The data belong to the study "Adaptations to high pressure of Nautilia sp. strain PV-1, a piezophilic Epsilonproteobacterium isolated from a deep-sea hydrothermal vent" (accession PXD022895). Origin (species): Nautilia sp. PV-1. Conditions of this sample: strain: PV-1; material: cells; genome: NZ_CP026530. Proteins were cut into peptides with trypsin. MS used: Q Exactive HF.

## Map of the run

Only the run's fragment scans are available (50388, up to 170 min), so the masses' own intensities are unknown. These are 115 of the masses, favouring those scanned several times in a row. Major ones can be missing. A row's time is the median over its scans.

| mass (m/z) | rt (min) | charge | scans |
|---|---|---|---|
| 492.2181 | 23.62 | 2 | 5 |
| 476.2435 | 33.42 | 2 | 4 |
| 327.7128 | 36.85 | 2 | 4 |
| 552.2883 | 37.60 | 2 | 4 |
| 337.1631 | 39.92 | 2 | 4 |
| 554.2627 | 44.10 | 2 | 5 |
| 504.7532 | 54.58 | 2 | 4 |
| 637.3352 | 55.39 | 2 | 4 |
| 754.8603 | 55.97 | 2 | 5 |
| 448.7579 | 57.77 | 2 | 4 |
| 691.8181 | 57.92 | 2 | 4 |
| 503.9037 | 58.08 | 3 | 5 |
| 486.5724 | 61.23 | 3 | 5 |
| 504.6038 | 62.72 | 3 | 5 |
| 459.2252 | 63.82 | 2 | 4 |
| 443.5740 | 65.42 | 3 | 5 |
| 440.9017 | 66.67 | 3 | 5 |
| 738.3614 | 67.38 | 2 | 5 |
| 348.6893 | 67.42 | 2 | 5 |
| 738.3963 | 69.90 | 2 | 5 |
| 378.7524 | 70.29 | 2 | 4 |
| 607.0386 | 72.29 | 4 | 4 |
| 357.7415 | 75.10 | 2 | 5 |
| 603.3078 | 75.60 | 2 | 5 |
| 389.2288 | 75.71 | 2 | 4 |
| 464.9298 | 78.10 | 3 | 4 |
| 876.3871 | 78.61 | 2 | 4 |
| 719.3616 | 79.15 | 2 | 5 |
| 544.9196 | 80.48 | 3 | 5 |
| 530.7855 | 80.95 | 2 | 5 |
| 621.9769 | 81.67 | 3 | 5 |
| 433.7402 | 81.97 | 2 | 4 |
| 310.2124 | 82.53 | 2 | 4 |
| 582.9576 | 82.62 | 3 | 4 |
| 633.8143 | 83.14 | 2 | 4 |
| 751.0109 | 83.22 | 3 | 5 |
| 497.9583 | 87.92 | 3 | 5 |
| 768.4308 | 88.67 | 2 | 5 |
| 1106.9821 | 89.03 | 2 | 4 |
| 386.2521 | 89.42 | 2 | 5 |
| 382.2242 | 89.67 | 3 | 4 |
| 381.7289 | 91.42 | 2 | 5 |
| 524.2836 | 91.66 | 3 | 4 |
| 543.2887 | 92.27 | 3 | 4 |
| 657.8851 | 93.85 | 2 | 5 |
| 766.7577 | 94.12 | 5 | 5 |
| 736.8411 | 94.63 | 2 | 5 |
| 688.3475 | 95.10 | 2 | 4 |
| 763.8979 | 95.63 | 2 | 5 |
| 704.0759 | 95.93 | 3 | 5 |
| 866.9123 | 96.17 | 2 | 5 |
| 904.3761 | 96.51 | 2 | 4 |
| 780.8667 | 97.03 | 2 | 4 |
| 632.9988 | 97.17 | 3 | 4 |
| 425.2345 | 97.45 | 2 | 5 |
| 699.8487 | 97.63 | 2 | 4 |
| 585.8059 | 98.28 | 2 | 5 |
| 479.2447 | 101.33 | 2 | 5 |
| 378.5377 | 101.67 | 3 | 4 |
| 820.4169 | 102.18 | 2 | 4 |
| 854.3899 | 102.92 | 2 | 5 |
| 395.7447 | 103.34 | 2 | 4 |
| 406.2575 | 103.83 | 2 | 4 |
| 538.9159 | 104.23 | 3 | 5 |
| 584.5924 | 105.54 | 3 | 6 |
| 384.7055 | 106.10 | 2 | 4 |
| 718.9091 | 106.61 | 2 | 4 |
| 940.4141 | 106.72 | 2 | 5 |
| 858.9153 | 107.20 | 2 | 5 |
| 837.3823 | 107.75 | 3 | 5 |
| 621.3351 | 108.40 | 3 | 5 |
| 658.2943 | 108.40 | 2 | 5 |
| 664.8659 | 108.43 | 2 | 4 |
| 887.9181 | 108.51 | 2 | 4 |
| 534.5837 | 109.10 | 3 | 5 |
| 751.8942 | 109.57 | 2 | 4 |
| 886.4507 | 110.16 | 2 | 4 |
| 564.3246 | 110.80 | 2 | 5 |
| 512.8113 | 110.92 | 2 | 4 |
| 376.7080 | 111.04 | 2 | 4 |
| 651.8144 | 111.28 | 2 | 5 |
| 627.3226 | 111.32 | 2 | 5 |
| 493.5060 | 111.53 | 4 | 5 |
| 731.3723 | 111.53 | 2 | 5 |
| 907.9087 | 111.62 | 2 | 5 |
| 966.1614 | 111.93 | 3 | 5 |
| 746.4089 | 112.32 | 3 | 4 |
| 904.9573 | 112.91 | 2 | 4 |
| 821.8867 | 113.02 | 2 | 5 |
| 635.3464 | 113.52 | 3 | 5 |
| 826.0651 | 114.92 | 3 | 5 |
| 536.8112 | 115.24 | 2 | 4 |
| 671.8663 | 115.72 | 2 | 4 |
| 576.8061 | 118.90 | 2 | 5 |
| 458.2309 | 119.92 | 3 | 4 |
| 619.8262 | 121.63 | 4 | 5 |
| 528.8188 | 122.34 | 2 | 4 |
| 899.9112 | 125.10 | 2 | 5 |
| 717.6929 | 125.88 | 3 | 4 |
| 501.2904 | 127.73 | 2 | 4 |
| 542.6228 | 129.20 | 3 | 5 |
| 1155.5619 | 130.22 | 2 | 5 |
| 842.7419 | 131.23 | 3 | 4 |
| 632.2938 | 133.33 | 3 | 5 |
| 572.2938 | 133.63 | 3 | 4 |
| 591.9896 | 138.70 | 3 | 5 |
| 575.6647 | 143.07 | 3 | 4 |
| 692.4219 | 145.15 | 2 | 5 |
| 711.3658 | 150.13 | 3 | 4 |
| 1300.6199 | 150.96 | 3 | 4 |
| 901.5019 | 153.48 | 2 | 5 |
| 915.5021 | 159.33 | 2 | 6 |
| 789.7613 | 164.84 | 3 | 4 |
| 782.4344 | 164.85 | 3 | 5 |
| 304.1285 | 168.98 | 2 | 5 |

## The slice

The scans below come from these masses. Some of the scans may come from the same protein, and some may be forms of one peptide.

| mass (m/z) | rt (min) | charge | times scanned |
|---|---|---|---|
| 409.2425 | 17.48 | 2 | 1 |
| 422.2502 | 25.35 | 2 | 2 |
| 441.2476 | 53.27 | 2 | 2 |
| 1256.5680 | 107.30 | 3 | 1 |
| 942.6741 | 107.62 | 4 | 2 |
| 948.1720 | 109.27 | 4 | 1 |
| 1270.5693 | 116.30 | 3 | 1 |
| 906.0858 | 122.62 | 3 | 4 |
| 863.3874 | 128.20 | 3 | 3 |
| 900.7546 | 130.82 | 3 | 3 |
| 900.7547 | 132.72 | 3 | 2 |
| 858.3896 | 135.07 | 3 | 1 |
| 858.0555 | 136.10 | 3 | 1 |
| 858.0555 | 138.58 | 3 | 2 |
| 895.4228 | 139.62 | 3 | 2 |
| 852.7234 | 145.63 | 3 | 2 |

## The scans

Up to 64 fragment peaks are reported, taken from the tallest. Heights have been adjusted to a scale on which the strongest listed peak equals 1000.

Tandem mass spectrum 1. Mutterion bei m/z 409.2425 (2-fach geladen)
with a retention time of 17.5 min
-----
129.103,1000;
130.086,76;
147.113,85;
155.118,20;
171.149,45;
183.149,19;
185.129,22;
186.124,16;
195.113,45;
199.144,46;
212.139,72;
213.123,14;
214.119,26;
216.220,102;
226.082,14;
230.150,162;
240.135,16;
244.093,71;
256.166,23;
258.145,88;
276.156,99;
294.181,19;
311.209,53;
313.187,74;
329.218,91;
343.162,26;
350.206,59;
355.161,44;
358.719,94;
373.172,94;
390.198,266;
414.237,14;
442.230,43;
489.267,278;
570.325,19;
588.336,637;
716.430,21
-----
Assignments: y1-18 at 129.10 | y1-17 at 130.09 | y1 at 147.11 | internal-VV-28 at 171.15 | internal-VN-28 at 186.12 | internal-VV at 199.14 | b2-18 at 212.14 | b2-17 at 213.12 | internal-VN at 214.12 | internal-NE-18 at 226.08 | b2 at 230.15 | internal-NE at 244.09 | y2-18 at 258.15 | y2 at 276.16 | b3-18 at 311.21 | internal-VVN at 313.19 | b3 at 329.22 | internal-VNE at 343.16 | y6-17^2+ at 350.21 | y6^2+ at 358.72 | y3-17 at 373.17 | y3 at 390.20 | internal-VVNE at 442.23 | y4 at 489.27 | y5-18 at 570.33 | y5 at 588.34 | y6 at 716.43
Best hit: TKVVNEK, probability 99%

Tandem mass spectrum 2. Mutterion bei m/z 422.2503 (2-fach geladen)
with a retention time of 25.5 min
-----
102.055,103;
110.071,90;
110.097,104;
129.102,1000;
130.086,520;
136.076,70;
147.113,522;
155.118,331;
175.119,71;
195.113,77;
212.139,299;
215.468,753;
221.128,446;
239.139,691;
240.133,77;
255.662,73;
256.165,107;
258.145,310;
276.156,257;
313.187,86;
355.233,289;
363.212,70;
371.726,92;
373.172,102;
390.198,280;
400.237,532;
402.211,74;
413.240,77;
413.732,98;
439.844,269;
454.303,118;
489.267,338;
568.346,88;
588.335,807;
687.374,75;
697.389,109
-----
Relative to scan 1, the neutral mass is about 26.02 Da heavier. Recurring here: scan 1's y1, y2, y3, y4 and y5. Shifted by that mass: scan 1's b2 to 256.17, b3 to 355.23.
Assignments: imm. E at 102.06 | y1-18 at 129.10 | y1-17 at 130.09 | y1 at 147.11 | b2-17 at 239.14 | b2 at 256.17 | y2-18 at 258.15 | y2 at 276.16 | internal-VVN at 313.19 | b3 at 355.23 | y3-17 at 373.17 | y3 at 390.20 | b4 at 454.30 | y4 at 489.27 | b5 at 568.35 | y5 at 588.34 | b6 at 697.39
Best hit: (+26)-TKVVNEK, probability 85%

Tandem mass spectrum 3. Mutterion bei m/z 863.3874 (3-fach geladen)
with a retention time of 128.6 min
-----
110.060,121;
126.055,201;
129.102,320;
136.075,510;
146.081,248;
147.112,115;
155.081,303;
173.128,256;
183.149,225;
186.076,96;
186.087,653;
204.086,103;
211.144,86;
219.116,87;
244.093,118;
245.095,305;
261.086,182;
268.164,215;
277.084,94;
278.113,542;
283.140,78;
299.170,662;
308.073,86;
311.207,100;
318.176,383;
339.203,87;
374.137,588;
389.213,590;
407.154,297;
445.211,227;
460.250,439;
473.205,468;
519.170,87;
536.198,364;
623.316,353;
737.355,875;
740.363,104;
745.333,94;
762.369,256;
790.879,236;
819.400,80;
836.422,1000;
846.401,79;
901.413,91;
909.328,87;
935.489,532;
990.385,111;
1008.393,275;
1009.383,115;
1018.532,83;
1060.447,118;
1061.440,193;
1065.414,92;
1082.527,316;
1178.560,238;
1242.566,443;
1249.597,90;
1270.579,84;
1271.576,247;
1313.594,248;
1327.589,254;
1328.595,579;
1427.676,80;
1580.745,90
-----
Assignments: y1-18 at 129.10 | imm. Y at 136.08 | y1 at 147.11 | internal-GP at 155.08 | internal-PL-28 at 183.15 | internal-PL at 211.14 | internal-NE at 244.09 | internal-PM(ox) at 245.10 | b2-17 at 261.09 | internal-GPL at 268.16 | internal-M(ox)E at 277.08 | b2 at 278.11 | internal-C(cam)M(ox) at 308.07 | y3 at 318.18 | internal-GPLA at 339.20 | internal-EPM(ox) at 374.14 | y4 at 389.21 | b3 at 407.15 | y5 at 460.25 | internal-PM(ox)EV at 473.21 | b4-17 at 519.17 | b4 at 536.20 | y6 at 623.32 | y7 at 737.36 | y14^2+ at 762.37 | y15^2+ at 790.88 | y8-17 at 819.40 | y8 at 836.42 | b7 at 909.33 | y9 at 935.49 | b8-18 at 990.39 | b8 at 1008.39 | y10-64 at 1018.53 | b9 at 1065.41 | y10 at 1082.53 | y11-64 at 1178.56 | y11 at 1242.57 | y12-64 at 1249.60 | y12 at 1313.59 | y15 at 1580.75
Best hit: YNEEPM(ox)EVGPLAC(cam)M(ox)VVNYAAGNK, probability 99%

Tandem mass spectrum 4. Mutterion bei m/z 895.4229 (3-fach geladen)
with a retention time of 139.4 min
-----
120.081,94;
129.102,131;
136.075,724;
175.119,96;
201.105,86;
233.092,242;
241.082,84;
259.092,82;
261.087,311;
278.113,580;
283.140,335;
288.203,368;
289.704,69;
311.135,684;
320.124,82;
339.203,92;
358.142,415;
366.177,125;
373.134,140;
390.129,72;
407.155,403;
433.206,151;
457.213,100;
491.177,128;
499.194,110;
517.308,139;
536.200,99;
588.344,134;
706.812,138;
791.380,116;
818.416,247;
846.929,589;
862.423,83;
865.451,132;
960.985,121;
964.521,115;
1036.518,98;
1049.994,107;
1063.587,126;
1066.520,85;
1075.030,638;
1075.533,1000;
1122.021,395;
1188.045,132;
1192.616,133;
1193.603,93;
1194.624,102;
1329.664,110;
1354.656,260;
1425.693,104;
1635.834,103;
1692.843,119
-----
Relative to scan 3, this peptide measures about 96.11 Da heavier. Recurring here: scan 3's b2, b3 and b4.
Assignments: y1-18 at 129.10 | imm. Y at 136.08 | internal-EE-18 at 241.08 | internal-EE at 259.09 | b2-17 at 261.09 | b2 at 278.11 | internal-GPLA at 339.20 | internal-EPM at 358.14 | internal-NEE at 373.13 | b3-17 at 390.13 | b3 at 407.16 | internal-PMEV at 457.21 | y5 at 517.31 | b4 at 536.20 | y6 at 588.34 | y15^2+ at 818.42 | y16^2+ at 846.93 | y8 at 865.45 | y18^2+ at 960.99 | y9 at 964.52 | y10 at 1063.59 | y20-17^2+ at 1066.52 | y20^2+ at 1075.03 | y20^2+ M+1 at 1075.53 | y11 at 1194.62 | y12 at 1354.66 | y13 at 1425.69 | y15 at 1635.83 | y16 at 1692.84
Best hit: YNEEPMEVGPLAC(cam)MVVNYAAGNKK, probability 99%

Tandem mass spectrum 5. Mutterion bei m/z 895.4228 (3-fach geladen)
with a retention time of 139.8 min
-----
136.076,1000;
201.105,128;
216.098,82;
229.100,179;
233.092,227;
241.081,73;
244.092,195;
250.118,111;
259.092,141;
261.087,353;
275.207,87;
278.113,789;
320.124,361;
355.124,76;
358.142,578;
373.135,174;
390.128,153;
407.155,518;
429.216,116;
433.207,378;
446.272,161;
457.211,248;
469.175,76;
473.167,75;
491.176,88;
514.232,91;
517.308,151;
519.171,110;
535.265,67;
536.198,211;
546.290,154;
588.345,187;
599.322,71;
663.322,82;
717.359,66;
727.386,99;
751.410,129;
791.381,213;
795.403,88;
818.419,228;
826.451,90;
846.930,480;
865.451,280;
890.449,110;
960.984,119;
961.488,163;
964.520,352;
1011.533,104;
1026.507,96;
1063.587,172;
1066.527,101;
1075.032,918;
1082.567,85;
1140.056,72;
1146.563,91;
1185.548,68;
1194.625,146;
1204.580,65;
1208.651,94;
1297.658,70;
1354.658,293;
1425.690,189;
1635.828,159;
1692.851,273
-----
Same precursor as scan 4 and at about the same time. The peaks in common include scan 4's y12, y13, y15, y15^2+, y16, y16^2+, y18^2+ and y20^2+.
Assignments: imm. Y at 136.08 | internal-PM-28 at 201.11 | internal-NE-28 at 216.10 | internal-PM at 229.10 | internal-EE-18 at 241.08 | internal-NE at 244.09 | a2 at 250.12 | internal-EE at 259.09 | b2-17 at 261.09 | y2 at 275.21 | b2 at 278.11 | internal-NEE-18 at 355.12 | internal-EPM at 358.14 | internal-NEE at 373.14 | b3-17 at 390.13 | b3 at 407.16 | y4 at 446.27 | internal-PMEV at 457.21 | internal-PMEVG at 514.23 | y5 at 517.31 | b4-17 at 519.17 | b4 at 536.20 | y6 at 588.35 | y7 at 751.41 | y15^2+ at 818.42 | y16^2+ at 846.93 | y8 at 865.45 | y18^2+ at 960.98 | y18^2+ M+1 at 961.49 | y9 at 964.52 | y19^2+ at 1026.51 | y10 at 1063.59 | y20-17^2+ at 1066.53 | y20^2+ at 1075.03 | y11 at 1194.63 | y12 at 1354.66 | y13 at 1425.69 | y15 at 1635.83 | y16 at 1692.85
Best hit: YNEEPMEVGPLAC(cam)MVVNYAAGNKK, probability 99%

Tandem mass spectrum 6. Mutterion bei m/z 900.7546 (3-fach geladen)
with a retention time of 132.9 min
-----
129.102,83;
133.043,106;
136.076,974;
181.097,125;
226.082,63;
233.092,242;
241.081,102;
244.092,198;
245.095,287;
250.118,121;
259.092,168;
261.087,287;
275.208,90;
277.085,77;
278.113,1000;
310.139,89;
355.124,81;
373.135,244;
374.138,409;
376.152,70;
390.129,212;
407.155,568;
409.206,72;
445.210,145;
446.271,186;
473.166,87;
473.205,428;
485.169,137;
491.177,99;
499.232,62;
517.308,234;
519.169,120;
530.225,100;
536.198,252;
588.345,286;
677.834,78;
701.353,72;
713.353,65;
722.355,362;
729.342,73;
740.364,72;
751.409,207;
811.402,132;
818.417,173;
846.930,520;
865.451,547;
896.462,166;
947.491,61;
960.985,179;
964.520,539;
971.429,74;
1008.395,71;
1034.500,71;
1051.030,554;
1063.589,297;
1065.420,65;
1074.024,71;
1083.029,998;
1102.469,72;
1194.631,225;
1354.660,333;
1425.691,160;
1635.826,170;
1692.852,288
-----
Relative to scan 4, this peptide measures about 16.00 Da heavier. The peaks in common include scan 4's y11, y12, y13, y15, y15^2+, y16, y16^2+ and y18^2+. Shifted by that mass, divided by the ion's charge: that scan's y20^2+ to 1083.03.
Assignments: y1-18 at 129.10 | imm. C(cam) at 133.04 | imm. Y at 136.08 | internal-NE-18 at 226.08 | internal-EE-18 at 241.08 | internal-NE at 244.09 | internal-PM(ox) at 245.10 | a2 at 250.12 | internal-EE at 259.09 | b2-17 at 261.09 | y2 at 275.21 | internal-M(ox)E at 277.09 | b2 at 278.11 | internal-NEE-18 at 355.12 | internal-NEE at 373.14 | internal-EPM(ox) at 374.14 | internal-M(ox)EV at 376.15 | b3-17 at 390.13 | b3 at 407.16 | y4 at 446.27 | internal-PM(ox)EV at 473.21 | y5 at 517.31 | b4-17 at 519.17 | internal-PM(ox)EVG at 530.23 | b4 at 536.20 | y6 at 588.35 | y12^2+ at 677.83 | y13^2+ at 713.35 | y7 at 751.41 | y15^2+ at 818.42 | y16^2+ at 846.93 | y8 at 865.45 | y17^2+ at 896.46 | y9-17 at 947.49 | y18^2+ at 960.99 | y9 at 964.52 | b8 at 1008.40 | y19^2+ at 1034.50 | y20-64^2+ at 1051.03 | y10 at 1063.59 | b9 at 1065.42 | y20-18^2+ at 1074.02 | y20^2+ at 1083.03 | y11 at 1194.63 | y12 at 1354.66 | y13 at 1425.69 | y15 at 1635.83 | y16 at 1692.85
Best hit: YNEEPM(ox)EVGPLAC(cam)MVVNYAAGNKK, probability 99%

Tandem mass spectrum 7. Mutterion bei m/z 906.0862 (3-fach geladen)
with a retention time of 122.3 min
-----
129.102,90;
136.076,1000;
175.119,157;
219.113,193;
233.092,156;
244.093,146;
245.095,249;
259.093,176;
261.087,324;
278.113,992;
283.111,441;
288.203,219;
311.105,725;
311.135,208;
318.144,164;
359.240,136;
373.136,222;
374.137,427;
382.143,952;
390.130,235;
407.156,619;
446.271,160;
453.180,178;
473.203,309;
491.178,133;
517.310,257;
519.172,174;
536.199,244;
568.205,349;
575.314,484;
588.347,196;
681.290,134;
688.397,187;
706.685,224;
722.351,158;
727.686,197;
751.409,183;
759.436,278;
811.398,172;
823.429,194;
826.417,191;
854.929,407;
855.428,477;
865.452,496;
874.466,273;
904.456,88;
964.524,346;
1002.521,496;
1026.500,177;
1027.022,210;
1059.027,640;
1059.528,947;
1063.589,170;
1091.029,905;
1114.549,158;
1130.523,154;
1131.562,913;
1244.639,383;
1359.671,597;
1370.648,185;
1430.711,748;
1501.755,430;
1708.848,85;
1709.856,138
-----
Against scan 6, this peptide measures about 15.99 Da heavier. Shared peaks include scan 6's b4, y4, y5, y6, y7, y8, y9 and y10. Moved by the same mass, divided by the ion's charge: scan 6's y12 to 1370.65, y15^2+ to 826.42, y16 to 1708.85, y16^2+ to 854.93, y17^2+ to 904.46.
Assignments: y1-18 at 129.10 | imm. Y at 136.08 | b2-17 at 261.09 | b2 at 278.11 | internal-NEE at 373.14 | internal-EPM(ox) at 374.14 | b3-17 at 390.13 | b3 at 407.16 | y4 at 446.27 | internal-PM(ox)EV at 473.20 | y5 at 517.31 | b4-17 at 519.17 | b4 at 536.20 | y6 at 588.35 | y7 at 751.41 | y15^2+ at 826.42 | y16^2+ at 854.93 | y16^2+ M+1 at 855.43 | y8 at 865.45 | y17^2+ at 904.46 | y9 at 964.52 | y20-64^2+ at 1059.03 | y20-64^2+ M+1 at 1059.53 | y10 at 1063.59 | y20^2+ at 1091.03 | y12 at 1370.65 | y16 at 1708.85 | y16 M+1 at 1709.86
Best hit: YNEEPM(ox)EVGPLAC(cam)M(ox)VVNYAAGNKK, probability 99%

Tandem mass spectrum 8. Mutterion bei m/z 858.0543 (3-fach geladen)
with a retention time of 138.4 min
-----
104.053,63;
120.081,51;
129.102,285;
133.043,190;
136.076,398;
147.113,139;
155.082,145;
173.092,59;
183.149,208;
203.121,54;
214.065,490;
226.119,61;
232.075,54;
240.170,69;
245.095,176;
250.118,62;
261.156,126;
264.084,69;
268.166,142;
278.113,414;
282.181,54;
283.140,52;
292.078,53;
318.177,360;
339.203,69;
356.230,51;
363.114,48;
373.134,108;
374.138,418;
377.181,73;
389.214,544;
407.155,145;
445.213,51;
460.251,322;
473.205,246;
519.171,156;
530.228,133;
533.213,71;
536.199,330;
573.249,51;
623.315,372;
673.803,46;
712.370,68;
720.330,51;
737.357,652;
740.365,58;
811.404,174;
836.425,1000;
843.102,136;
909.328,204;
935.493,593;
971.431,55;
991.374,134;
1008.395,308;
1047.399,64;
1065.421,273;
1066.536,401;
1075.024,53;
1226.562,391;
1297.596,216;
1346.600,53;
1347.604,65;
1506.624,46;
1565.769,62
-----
Relative to scan 3, this peptide measures about 16.00 Da lighter. Recurring here: scan 3's y1, y3, y4, y5, y6, y7, y8 and y9. Moved by the same mass: scan 3's y10 to 1066.54, y11 to 1226.56, y12 to 1297.60.
Assignments: imm. M at 104.05 | y1-18 at 129.10 | imm. C(cam) at 133.04 | imm. Y at 136.08 | y1 at 147.11 | internal-GP at 155.08 | internal-AC(cam) at 232.08 | internal-PM(ox) at 245.10 | a2 at 250.12 | y2 at 261.16 | internal-C(cam)M-28 at 264.08 | internal-GPL at 268.17 | b2 at 278.11 | internal-PLA at 282.18 | internal-C(cam)M at 292.08 | y3 at 318.18 | internal-GPLA at 339.20 | internal-AC(cam)M at 363.11 | internal-NEE at 373.13 | internal-EPM(ox) at 374.14 | internal-VNY at 377.18 | y4 at 389.21 | b3 at 407.16 | y5 at 460.25 | internal-PM(ox)EV at 473.21 | b4-17 at 519.17 | internal-PM(ox)EVG at 530.23 | b4 at 536.20 | internal-PLAC(cam)M at 573.25 | y6 at 623.32 | y7-17 at 720.33 | y7 at 737.36 | y8 at 836.43 | b7 at 909.33 | y9 at 935.49 | b8-17 at 991.37 | b8 at 1008.40 | b9-18 at 1047.40 | b9 at 1065.42 | y10 at 1066.54 | y11 at 1226.56 | y12 at 1297.60 | b12 at 1346.60 | b12 M+1 at 1347.60 | b13 at 1506.62
Best hit: YNEEPM(ox)EVGPLAC(cam)MVVNYAAGNK, probability 99%

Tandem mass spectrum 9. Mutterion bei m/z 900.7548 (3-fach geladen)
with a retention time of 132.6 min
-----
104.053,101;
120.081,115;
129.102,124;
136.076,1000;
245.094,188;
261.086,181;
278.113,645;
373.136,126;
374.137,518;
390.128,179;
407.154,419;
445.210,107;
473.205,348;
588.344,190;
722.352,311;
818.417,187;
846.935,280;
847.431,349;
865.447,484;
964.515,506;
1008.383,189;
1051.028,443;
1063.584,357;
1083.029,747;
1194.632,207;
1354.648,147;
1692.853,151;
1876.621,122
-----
The same precursor as scan 6 and at about the same time. Recurring here: scan 6's y9, y10, y11, y12, y15^2+, y16, y16^2+ and y20^2+.
Assignments: imm. M at 104.05 | y1-18 at 129.10 | imm. Y at 136.08 | internal-PM(ox) at 245.09 | b2-17 at 261.09 | b2 at 278.11 | internal-NEE at 373.14 | internal-EPM(ox) at 374.14 | b3-17 at 390.13 | b3 at 407.15 | internal-PM(ox)EV at 473.21 | y6 at 588.34 | y15^2+ at 818.42 | y16^2+ at 846.94 | y16^2+ M+1 at 847.43 | y8 at 865.45 | y9 at 964.52 | b8 at 1008.38 | y20-64^2+ at 1051.03 | y10 at 1063.58 | y20^2+ at 1083.03 | y11 at 1194.63 | y12 at 1354.65 | y16 at 1692.85
Best hit: YNEEPM(ox)EVGPLAC(cam)MVVNYAAGNKK, probability 90%

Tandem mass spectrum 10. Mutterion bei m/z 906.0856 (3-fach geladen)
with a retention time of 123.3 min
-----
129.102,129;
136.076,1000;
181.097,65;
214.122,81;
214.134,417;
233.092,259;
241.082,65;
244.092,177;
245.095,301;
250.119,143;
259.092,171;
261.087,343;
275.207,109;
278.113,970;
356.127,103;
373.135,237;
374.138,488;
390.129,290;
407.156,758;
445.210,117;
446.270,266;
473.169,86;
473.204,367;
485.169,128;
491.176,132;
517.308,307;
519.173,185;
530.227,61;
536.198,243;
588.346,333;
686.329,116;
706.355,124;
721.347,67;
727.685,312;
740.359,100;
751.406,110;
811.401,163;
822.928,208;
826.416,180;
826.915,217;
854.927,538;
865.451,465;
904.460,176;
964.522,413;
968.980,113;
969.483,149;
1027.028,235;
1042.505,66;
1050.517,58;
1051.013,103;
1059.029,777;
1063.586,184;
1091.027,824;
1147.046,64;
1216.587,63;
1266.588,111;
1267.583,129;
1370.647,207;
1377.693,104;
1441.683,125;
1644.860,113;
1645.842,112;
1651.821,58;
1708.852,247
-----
The same precursor as scan 7. The peaks in common include that scan's y9, y10, y12, y15^2+, y16, y16^2+, y17^2+ and y20^2+.
Assignments: y1-18 at 129.10 | imm. Y at 136.08 | internal-EE-18 at 241.08 | internal-NE at 244.09 | internal-PM(ox) at 245.10 | a2 at 250.12 | internal-EE at 259.09 | b2-17 at 261.09 | y2 at 275.21 | b2 at 278.11 | internal-EPM(ox)-18 at 356.13 | internal-NEE at 373.14 | internal-EPM(ox) at 374.14 | b3-17 at 390.13 | b3 at 407.16 | y4 at 446.27 | internal-PM(ox)EV at 473.20 | y5 at 517.31 | b4-17 at 519.17 | internal-PM(ox)EVG at 530.23 | b4 at 536.20 | y6 at 588.35 | y13^2+ at 721.35 | y7 at 751.41 | y16-64^2+ at 822.93 | y15^2+ at 826.42 | y15^2+ M+1 at 826.92 | y16^2+ at 854.93 | y8 at 865.45 | y17^2+ at 904.46 | y9 at 964.52 | y18^2+ at 968.98 | y18^2+ M+1 at 969.48 | y19^2+ at 1042.51 | y20-64^2+ at 1059.03 | y10 at 1063.59 | y20^2+ at 1091.03 | y21-17^2+ at 1147.05 | y12 at 1370.65 | y13-64 at 1377.69 | y13 at 1441.68 | y15 at 1651.82 | y16 at 1708.85
Best hit: YNEEPM(ox)EVGPLAC(cam)M(ox)VVNYAAGNKK, probability 99%

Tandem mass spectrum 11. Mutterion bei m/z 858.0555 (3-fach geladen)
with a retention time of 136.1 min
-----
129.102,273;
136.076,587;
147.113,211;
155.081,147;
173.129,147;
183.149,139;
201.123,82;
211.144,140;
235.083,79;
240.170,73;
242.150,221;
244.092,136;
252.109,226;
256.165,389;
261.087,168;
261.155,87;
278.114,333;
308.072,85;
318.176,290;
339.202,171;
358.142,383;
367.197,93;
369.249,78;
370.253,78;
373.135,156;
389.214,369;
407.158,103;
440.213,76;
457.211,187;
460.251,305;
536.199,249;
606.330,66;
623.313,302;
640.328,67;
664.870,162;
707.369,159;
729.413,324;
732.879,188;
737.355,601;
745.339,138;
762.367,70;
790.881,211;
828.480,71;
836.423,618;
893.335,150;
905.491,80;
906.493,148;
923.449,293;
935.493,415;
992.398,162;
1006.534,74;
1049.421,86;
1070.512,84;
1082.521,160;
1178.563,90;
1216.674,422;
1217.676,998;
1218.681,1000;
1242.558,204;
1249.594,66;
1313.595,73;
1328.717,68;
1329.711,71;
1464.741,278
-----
The same precursor as scan 8, but 2 min earlier. A modification may sit on another residue here, which would move the fragments between the two sites. Recurring here: scan 8's y2, y3, y4, y5, y6, y7, y8 and y9.
Assignments: y1-18 at 129.10 | imm. Y at 136.08 | y1 at 147.11 | internal-GP at 155.08 | internal-PL-28 at 183.15 | internal-PL at 211.14 | internal-NE at 244.09 | b2-17 at 261.09 | y2 at 261.16 | b2 at 278.11 | internal-C(cam)M(ox) at 308.07 | y3 at 318.18 | internal-GPLA at 339.20 | internal-EPM at 358.14 | internal-NEE at 373.14 | y4 at 389.21 | b3 at 407.16 | internal-PMEV at 457.21 | y5 at 460.25 | b4 at 536.20 | y6 at 623.31 | y7 at 737.36 | y14^2+ at 762.37 | y15^2+ at 790.88 | y8 at 836.42 | b7 at 893.34 | y9 at 935.49 | b8 at 992.40 | b9 at 1049.42 | y10 at 1082.52 | y11-64 at 1178.56 | y11 at 1242.56 | y12-64 at 1249.59 | y12 at 1313.60
Best hit: YNEEPMEVGPLAC(cam)M(ox)VVNYAAGNK, probability 99%

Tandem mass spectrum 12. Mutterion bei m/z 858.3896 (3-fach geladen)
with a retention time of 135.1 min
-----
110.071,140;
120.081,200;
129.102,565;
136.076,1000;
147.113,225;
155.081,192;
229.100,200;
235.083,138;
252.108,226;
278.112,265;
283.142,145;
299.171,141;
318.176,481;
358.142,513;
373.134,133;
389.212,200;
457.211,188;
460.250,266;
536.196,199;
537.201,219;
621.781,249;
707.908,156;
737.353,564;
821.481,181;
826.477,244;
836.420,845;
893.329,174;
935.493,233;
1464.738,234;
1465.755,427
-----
Assignments: y1-18 at 129.10 | imm. Y at 136.08 | y1 at 147.11 | internal-GP at 155.08 | internal-PM at 229.10 | b2 at 278.11 | y3 at 318.18 | internal-EPM at 358.14 | internal-NEE at 373.13 | y4 at 389.21 | internal-PMEV at 457.21 | y5 at 460.25 | b4 at 536.20 | b4 M+1 at 537.20 | y11^2+ at 621.78 | y7 at 737.35 | y8 at 836.42 | b7 at 893.33 | y9 at 935.49
Best hit: YNEEPMEVGPLAC(cam)M(ox)VVNYAAGNK with an M+1 precursor, probability 98%

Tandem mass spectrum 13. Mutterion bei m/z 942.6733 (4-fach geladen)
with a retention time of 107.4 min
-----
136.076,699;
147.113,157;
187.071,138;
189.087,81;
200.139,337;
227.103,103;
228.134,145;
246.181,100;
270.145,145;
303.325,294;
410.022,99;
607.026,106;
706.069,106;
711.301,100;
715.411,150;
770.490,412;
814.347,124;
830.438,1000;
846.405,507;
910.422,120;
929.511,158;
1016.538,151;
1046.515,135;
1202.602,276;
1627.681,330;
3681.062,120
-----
Assignments: imm. Y at 136.08 | y1 at 147.11 | internal-EG at 187.07 | a2 at 200.14 | internal-EP at 227.10 | b2 at 228.13 | y2 at 246.18 | internal-PEYTGY at 711.30 | y7 at 715.41 | b14^2+ at 814.35 | y8 at 830.44 | y9 at 929.51 | y10 at 1016.54 | y12 at 1202.60 | b14 at 1627.68
Best hit: NLDNPTHPYDETTEPEYTGYVEGESVDGQGNIVK, probability 90%

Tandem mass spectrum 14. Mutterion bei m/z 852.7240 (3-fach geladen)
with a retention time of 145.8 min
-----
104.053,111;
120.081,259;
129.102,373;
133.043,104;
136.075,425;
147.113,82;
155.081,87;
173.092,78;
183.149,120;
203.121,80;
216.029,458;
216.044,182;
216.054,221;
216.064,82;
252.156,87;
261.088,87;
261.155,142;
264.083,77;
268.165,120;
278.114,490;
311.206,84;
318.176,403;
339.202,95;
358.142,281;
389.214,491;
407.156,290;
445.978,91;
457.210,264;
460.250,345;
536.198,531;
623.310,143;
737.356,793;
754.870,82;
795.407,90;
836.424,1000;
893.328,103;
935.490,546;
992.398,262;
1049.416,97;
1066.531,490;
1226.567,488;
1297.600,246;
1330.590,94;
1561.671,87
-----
Compared with scan 8, this peptide measures about 15.99 Da lighter. The peaks in common include scan 8's y5, y6, y7, y8, y9, y10, y11 and y12. Moved by the same mass: scan 8's b7 to 893.33, b8 to 992.40, b9 to 1049.42, b12 to 1330.59.
Assignments: imm. M at 104.05 | y1-18 at 129.10 | imm. C(cam) at 133.04 | imm. Y at 136.08 | y1 at 147.11 | internal-GP at 155.08 | b2-17 at 261.09 | y2 at 261.16 | internal-GPL at 268.17 | b2 at 278.11 | y3 at 318.18 | internal-GPLA at 339.20 | internal-EPM at 358.14 | y4 at 389.21 | b3 at 407.16 | internal-PMEV at 457.21 | y5 at 460.25 | b4 at 536.20 | y6 at 623.31 | y7 at 737.36 | y8 at 836.42 | b7 at 893.33 | y9 at 935.49 | b8 at 992.40 | b9 at 1049.42 | y10 at 1066.53 | y11 at 1226.57 | y12 at 1297.60 | b12 at 1330.59
Best hit: YNEEPMEVGPLAC(cam)MVVNYAAGNK, probability 99%

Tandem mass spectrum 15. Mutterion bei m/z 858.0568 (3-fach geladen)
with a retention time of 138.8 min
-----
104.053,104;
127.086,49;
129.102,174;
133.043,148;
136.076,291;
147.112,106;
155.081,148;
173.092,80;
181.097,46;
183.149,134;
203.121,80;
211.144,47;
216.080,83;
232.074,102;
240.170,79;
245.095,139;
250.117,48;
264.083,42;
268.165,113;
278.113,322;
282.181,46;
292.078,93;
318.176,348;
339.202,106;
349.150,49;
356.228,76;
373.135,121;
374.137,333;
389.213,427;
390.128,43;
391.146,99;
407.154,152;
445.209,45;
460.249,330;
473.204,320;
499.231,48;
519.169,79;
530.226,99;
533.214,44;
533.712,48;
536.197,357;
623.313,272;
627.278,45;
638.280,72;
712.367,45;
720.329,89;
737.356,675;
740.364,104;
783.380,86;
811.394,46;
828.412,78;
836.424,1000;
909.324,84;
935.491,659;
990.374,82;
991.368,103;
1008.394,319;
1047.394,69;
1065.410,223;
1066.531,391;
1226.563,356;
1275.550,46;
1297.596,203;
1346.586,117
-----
The same precursor as scan 11, but 3 min later. A modification may sit on another residue here, which would move the fragments between the two sites. Shared peaks include scan 11's y1, y3, y4, y5, y6, y7, y8 and y9.
Assignments: imm. M at 104.05 | internal-GP-28 at 127.09 | y1-18 at 129.10 | imm. C(cam) at 133.04 | imm. Y at 136.08 | y1 at 147.11 | internal-GP at 155.08 | internal-PL-28 at 183.15 | internal-PL at 211.14 | internal-AC(cam) at 232.07 | internal-PM(ox) at 245.10 | a2 at 250.12 | internal-C(cam)M-28 at 264.08 | internal-GPL at 268.17 | b2 at 278.11 | internal-PLA at 282.18 | internal-C(cam)M at 292.08 | y3 at 318.18 | internal-GPLA at 339.20 | internal-NYA at 349.15 | internal-NEE at 373.14 | internal-EPM(ox) at 374.14 | y4 at 389.21 | b3-17 at 390.13 | internal-C(cam)MV at 391.15 | b3 at 407.15 | y5 at 460.25 | internal-PM(ox)EV at 473.20 | b4-17 at 519.17 | internal-PM(ox)EVG at 530.23 | b4 at 536.20 | y6 at 623.31 | internal-PM(ox)EVGP at 627.28 | y7-17 at 720.33 | y7 at 737.36 | y8 at 836.42 | b7 at 909.32 | y9 at 935.49 | b8-17 at 991.37 | b8 at 1008.39 | b9 at 1065.41 | y10 at 1066.53 | y11 at 1226.56 | b11 at 1275.55 | y12 at 1297.60 | b12 at 1346.59
Best hit: YNEEPM(ox)EVGPLAC(cam)MVVNYAAGNK, probability 99%

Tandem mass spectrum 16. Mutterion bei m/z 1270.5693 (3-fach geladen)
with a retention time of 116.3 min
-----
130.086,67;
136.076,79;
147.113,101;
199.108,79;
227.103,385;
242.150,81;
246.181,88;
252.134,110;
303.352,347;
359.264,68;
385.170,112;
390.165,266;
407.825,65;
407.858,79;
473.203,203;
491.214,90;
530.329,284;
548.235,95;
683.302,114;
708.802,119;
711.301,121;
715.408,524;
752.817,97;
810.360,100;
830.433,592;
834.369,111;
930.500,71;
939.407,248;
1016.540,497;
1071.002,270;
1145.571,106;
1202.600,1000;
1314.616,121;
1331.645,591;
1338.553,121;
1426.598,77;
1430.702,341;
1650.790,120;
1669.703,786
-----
Assignments: y1-17 at 130.09 | imm. Y at 136.08 | y1 at 147.11 | internal-PT at 199.11 | internal-EP at 227.10 | a2 at 242.15 | y2 at 246.18 | b2-18 at 252.13 | y3 at 359.26 | b3 at 385.17 | internal-PEY at 390.17 | internal-PEYT at 491.21 | y5 at 530.33 | internal-PEYTG at 548.24 | b12-18^2+ at 711.30 | y7 at 715.41 | y8 at 830.43 | b7 at 834.37 | y10 at 1016.54 | y20^2+ at 1071.00 | y11 at 1145.57 | y12 at 1202.60 | y13-17 at 1314.62 | y13 at 1331.65 | b11 at 1338.55 | y14 at 1430.70 | y16 at 1650.79 | b14 at 1669.70
Best hit: (ac)-NLDNPTHPYDETTEPEYTGYVEGESVDGQGNIVK, probability 25%

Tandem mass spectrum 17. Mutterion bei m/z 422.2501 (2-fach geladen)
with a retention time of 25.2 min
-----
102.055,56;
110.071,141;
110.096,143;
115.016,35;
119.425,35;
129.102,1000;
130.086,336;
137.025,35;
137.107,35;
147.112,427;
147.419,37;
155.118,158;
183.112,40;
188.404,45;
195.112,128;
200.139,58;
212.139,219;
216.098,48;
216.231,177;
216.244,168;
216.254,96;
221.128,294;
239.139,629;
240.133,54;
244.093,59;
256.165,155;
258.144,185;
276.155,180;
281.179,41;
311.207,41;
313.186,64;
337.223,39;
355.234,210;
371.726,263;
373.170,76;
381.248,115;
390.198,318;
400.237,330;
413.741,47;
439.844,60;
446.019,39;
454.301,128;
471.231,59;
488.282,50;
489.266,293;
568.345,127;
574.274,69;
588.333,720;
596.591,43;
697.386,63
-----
Same precursor as scan 2 and at about the same time. Shared peaks include that scan's b4, b5, b6, y1, y2, y3, y4 and y5.
Assignments: imm. E at 102.06 | y1-18 at 129.10 | y1-17 at 130.09 | y1 at 147.11 | internal-NE-28 at 216.10 | b2-17 at 239.14 | internal-NE at 244.09 | b2 at 256.17 | y2-18 at 258.14 | y2 at 276.16 | internal-VVN at 313.19 | b3-18 at 337.22 | b3 at 355.23 | y3-17 at 373.17 | y3 at 390.20 | precursor-17^2+ at 413.74 | b4 at 454.30 | y4 at 489.27 | b5 at 568.35 | y5 at 588.33 | b6 at 697.39
Best hit: (+26)-TKVVNEK, probability 85%

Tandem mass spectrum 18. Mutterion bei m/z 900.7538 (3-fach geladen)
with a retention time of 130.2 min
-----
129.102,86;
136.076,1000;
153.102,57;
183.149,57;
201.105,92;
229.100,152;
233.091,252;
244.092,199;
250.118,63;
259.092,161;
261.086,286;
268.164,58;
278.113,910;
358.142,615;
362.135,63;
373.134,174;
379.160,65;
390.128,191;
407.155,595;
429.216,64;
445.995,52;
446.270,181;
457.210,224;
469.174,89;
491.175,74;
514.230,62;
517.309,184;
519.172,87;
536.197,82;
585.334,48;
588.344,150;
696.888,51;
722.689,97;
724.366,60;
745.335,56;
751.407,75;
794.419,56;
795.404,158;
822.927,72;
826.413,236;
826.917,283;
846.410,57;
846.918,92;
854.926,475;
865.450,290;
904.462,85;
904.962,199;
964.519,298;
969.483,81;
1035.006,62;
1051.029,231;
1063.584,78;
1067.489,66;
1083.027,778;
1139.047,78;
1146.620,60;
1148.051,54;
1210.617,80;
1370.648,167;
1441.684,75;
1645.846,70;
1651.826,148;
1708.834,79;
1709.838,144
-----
Same precursor as scan 6, but 3 min earlier. A modification may sit on another residue here, which would move the fragments between the two sites. Recurring here: scan 6's y4, y5, y6, y7, y8, y9, y10 and y20^2+.
Assignments: y1-18 at 129.10 | imm. Y at 136.08 | internal-PM-28 at 201.11 | internal-PM at 229.10 | internal-NE at 244.09 | a2 at 250.12 | internal-EE at 259.09 | b2-17 at 261.09 | internal-GPL at 268.16 | b2 at 278.11 | internal-EPM at 358.14 | internal-NEE at 373.13 | a3 at 379.16 | b3-17 at 390.13 | b3 at 407.16 | y4 at 446.27 | internal-PMEV at 457.21 | internal-PMEVG at 514.23 | y5 at 517.31 | b4-17 at 519.17 | b4 at 536.20 | y6 at 588.34 | y7 at 751.41 | y15-64^2+ at 794.42 | y16-64^2+ at 822.93 | y15^2+ at 826.41 | y15^2+ M+1 at 826.92 | y16-17^2+ at 846.41 | y16-17^2+ M+1 at 846.92 | y16^2+ at 854.93 | y8 at 865.45 | y17^2+ at 904.46 | y9 at 964.52 | y20-64^2+ at 1051.03 | y10 at 1063.58 | y20^2+ at 1083.03 | y11-64 at 1146.62 | y11 at 1210.62 | y12 at 1370.65 | y13 at 1441.68 | y15 at 1651.83 | y16 at 1708.83 | y16 M+1 at 1709.84
Best hit: YNEEPMEVGPLAC(cam)M(ox)VVNYAAGNKK, probability 99%

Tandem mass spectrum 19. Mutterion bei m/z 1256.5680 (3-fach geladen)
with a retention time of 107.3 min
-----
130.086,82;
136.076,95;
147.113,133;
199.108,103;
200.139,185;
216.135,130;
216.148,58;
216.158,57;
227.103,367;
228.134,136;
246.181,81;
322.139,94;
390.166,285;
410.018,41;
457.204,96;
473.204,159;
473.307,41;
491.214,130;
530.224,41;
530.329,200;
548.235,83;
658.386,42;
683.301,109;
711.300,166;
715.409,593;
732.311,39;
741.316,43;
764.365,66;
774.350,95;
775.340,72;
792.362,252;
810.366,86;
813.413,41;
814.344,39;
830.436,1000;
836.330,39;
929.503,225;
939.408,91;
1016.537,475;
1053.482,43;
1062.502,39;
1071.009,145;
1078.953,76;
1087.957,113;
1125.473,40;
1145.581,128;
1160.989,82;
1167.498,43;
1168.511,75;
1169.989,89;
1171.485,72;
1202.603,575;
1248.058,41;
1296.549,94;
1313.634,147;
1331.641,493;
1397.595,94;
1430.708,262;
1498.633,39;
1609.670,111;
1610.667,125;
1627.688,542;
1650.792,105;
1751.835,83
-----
The same neutral mass as scan 13, at another charge and at about the same time. Recurring here: scan 13's b14^2+, y1, y2, y7, y8, y9, y10 and y12.
Assignments: y1-17 at 130.09 | imm. Y at 136.08 | y1 at 147.11 | internal-PT at 199.11 | a2 at 200.14 | internal-EP at 227.10 | b2 at 228.13 | y2 at 246.18 | internal-YTG at 322.14 | internal-PEY at 390.17 | b4 at 457.20 | y4 at 473.31 | internal-PEYT at 491.21 | y5 at 530.33 | internal-PEYTG at 548.24 | y6 at 658.39 | internal-PEYTGY at 711.30 | y7 at 715.41 | b13-17^2+ at 741.32 | a7 at 764.37 | b7-18 at 774.35 | b7-17 at 775.34 | b7 at 792.36 | y8-17 at 813.41 | b14^2+ at 814.34 | y8 at 830.44 | y9 at 929.50 | y10 at 1016.54 | y20^2+ at 1071.01 | b19-18^2+ at 1078.95 | b19^2+ at 1087.96 | y11 at 1145.58 | b10 at 1167.50 | y12 at 1202.60 | b11 at 1296.55 | y13-18 at 1313.63 | y13 at 1331.64 | b12 at 1397.60 | y14 at 1430.71 | b13 at 1498.63 | b14-18 at 1609.67 | b14-17 at 1610.67 | b14 at 1627.69 | y16 at 1650.79 | y17 at 1751.84
Best hit: NLDNPTHPYDETTEPEYTGYVEGESVDGQGNIVK, probability 99%

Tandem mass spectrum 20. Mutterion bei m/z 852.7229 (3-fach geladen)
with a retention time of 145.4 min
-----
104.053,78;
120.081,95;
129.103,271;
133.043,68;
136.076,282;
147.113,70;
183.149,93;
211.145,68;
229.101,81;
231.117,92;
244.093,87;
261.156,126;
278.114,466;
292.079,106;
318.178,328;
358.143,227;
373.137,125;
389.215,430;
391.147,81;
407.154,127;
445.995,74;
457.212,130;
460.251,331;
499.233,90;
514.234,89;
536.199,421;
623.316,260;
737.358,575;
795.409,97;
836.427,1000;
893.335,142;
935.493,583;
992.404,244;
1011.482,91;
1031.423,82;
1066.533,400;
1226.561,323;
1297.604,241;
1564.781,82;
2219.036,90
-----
Same precursor as scan 14 and at about the same time. The peaks in common include scan 14's y5, y6, y7, y8, y9, y10, y11 and y12.
Assignments: imm. M at 104.05 | y1-18 at 129.10 | imm. C(cam) at 133.04 | imm. Y at 136.08 | y1 at 147.11 | internal-PL-28 at 183.15 | internal-PL at 211.15 | internal-PM at 229.10 | internal-MV at 231.12 | internal-NE at 244.09 | y2 at 261.16 | b2 at 278.11 | internal-C(cam)M at 292.08 | y3 at 318.18 | internal-EPM at 358.14 | internal-NEE at 373.14 | y4 at 389.22 | internal-C(cam)MV at 391.15 | b3 at 407.15 | internal-PMEV at 457.21 | y5 at 460.25 | internal-PMEVG at 514.23 | b4 at 536.20 | y6 at 623.32 | y7 at 737.36 | y8 at 836.43 | b7 at 893.34 | y9 at 935.49 | b8 at 992.40 | b9-18 at 1031.42 | y10 at 1066.53 | y11 at 1226.56 | y12 at 1297.60
Best hit: YNEEPMEVGPLAC(cam)MVVNYAAGNK, probability 99%

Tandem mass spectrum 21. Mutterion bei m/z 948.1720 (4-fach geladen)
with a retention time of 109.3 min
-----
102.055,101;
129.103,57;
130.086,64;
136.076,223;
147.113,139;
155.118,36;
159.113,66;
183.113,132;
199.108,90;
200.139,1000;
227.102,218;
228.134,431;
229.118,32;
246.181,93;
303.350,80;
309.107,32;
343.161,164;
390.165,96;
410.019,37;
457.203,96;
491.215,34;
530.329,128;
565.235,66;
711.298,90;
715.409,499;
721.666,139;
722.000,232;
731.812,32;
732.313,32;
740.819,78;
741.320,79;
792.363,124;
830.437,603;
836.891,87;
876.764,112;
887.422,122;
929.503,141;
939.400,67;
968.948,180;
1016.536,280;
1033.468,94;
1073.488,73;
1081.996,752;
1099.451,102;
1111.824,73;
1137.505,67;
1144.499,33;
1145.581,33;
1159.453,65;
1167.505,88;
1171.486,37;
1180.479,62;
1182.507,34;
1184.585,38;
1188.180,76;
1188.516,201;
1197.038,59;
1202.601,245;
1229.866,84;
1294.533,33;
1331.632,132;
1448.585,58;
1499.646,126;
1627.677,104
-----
Assignments: none
Best hit: unassigned

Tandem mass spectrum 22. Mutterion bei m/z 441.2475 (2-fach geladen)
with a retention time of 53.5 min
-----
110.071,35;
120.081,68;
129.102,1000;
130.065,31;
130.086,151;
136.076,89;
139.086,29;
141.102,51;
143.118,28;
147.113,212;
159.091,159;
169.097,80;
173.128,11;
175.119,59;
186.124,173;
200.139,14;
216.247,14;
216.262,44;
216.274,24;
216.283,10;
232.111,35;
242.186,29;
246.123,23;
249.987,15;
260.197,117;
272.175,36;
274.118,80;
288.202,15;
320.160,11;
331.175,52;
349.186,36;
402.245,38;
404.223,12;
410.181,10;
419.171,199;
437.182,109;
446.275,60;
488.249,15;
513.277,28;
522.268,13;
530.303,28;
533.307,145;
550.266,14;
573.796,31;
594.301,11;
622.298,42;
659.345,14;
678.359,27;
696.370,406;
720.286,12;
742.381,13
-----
Assignments: y1-18 at 129.10 | y1-17 at 130.09 | imm. Y at 136.08 | y1 at 147.11 | imm. W at 159.09 | b2-17 at 169.10 | b2 at 186.12 | y2-18 at 242.19 | internal-SW-28 at 246.12 | y2 at 260.20 | internal-SW at 274.12 | b3-18 at 331.18 | b3 at 349.19 | y6-17^2+ at 404.22 | internal-YSW-18 at 419.17 | internal-YSW at 437.18 | y3 at 446.28 | y4 at 533.31 | internal-YSWI at 550.27 | a5 at 594.30 | b5 at 622.30 | y5-18 at 678.36 | y5 at 696.37
Best hit: GKYSWIK, probability 99%

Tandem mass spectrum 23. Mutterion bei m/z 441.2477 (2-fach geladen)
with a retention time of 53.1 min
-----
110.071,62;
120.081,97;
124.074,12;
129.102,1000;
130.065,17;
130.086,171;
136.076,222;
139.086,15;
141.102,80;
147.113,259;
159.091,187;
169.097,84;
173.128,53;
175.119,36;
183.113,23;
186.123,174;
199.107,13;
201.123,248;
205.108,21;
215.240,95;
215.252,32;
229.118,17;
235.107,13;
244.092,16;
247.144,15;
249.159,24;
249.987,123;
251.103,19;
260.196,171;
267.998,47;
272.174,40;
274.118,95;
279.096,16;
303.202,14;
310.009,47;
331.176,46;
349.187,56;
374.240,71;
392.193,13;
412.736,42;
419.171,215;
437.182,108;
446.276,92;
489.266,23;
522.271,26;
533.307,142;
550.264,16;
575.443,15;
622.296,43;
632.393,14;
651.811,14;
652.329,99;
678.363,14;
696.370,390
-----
Same precursor as scan 22 and at about the same time. The peaks in common include that scan's b2, b3, b5, y1, y2, y3, y4 and y5.
Assignments: y1-18 at 129.10 | y1-17 at 130.09 | imm. Y at 136.08 | y1 at 147.11 | imm. W at 159.09 | b2-17 at 169.10 | b2 at 186.12 | internal-YS at 251.10 | y2 at 260.20 | internal-SW at 274.12 | b3-18 at 331.18 | b3 at 349.19 | y6^2+ at 412.74 | internal-YSW-18 at 419.17 | internal-YSW at 437.18 | y3 at 446.28 | y4 at 533.31 | internal-YSWI at 550.26 | b5 at 622.30 | y5-18 at 678.36 | y5 at 696.37
Best hit: GKYSWIK, probability 99%

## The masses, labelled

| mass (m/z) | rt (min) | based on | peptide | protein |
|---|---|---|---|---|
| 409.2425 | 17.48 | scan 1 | TKVVNEK | Quinone-reactive Ni/Fe-hydrogenase large chain (B9L8N3) |
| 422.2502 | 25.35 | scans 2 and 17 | (+26)-TKVVNEK | Quinone-reactive Ni/Fe-hydrogenase large chain (B9L8N3) |
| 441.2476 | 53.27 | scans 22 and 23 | GKYSWIK | Quinone-reactive Ni/Fe-hydrogenase large chain (B9L8N3) |
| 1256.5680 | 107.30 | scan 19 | NLDNPTHPYDETTEPEYTGYVEGESVDGQGNIVK | Quinone-reactive Ni/Fe-hydrogenase large chain (B9L8N3) |
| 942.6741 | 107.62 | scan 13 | NLDNPTHPYDETTEPEYTGYVEGESVDGQGNIVK | Quinone-reactive Ni/Fe-hydrogenase large chain (B9L8N3) |
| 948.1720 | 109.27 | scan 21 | unassigned | - |
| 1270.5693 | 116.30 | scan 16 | (ac)-NLDNPTHPYDETTEPEYTGYVEGESVDGQGNIVK (only a guess) | Quinone-reactive Ni/Fe-hydrogenase large chain (B9L8N3), if the peptide is right |
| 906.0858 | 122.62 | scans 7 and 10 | YNEEPM(ox)EVGPLAC(cam)M(ox)VVNYAAGNKK | Quinone-reactive Ni/Fe-hydrogenase large chain (B9L8N3) |
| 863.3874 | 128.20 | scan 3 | YNEEPM(ox)EVGPLAC(cam)M(ox)VVNYAAGNK | Quinone-reactive Ni/Fe-hydrogenase large chain (B9L8N3) |
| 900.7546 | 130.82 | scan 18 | YNEEPMEVGPLAC(cam)M(ox)VVNYAAGNKK | Quinone-reactive Ni/Fe-hydrogenase large chain (B9L8N3) |
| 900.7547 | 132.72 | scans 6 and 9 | YNEEPM(ox)EVGPLAC(cam)MVVNYAAGNKK | Quinone-reactive Ni/Fe-hydrogenase large chain (B9L8N3) |
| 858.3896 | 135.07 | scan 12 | YNEEPMEVGPLAC(cam)M(ox)VVNYAAGNK with an M+1 precursor | Quinone-reactive Ni/Fe-hydrogenase large chain (B9L8N3) |
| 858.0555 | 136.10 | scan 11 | YNEEPMEVGPLAC(cam)M(ox)VVNYAAGNK | Quinone-reactive Ni/Fe-hydrogenase large chain (B9L8N3) |
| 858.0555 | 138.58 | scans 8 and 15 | YNEEPM(ox)EVGPLAC(cam)MVVNYAAGNK | Quinone-reactive Ni/Fe-hydrogenase large chain (B9L8N3) |
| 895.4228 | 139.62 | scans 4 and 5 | YNEEPMEVGPLAC(cam)MVVNYAAGNKK | Quinone-reactive Ni/Fe-hydrogenase large chain (B9L8N3) |
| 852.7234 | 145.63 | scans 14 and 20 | YNEEPMEVGPLAC(cam)MVVNYAAGNK | Quinone-reactive Ni/Fe-hydrogenase large chain (B9L8N3) |

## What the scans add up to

- Scans 1, 2, 3, 4, 5, 6, 7, 8, 9, 10, 11, 12, 13, 14, 15, 17, 18, 19, 20, 22 and 23: 5 peptides of Quinone-reactive Ni/Fe-hydrogenase large chain (NAMH_0575, B9L8N3, Nautilia profundicola). These scans cover residues 332-379 and 383-406 of its 579 residues. Scan 16 may belong here too.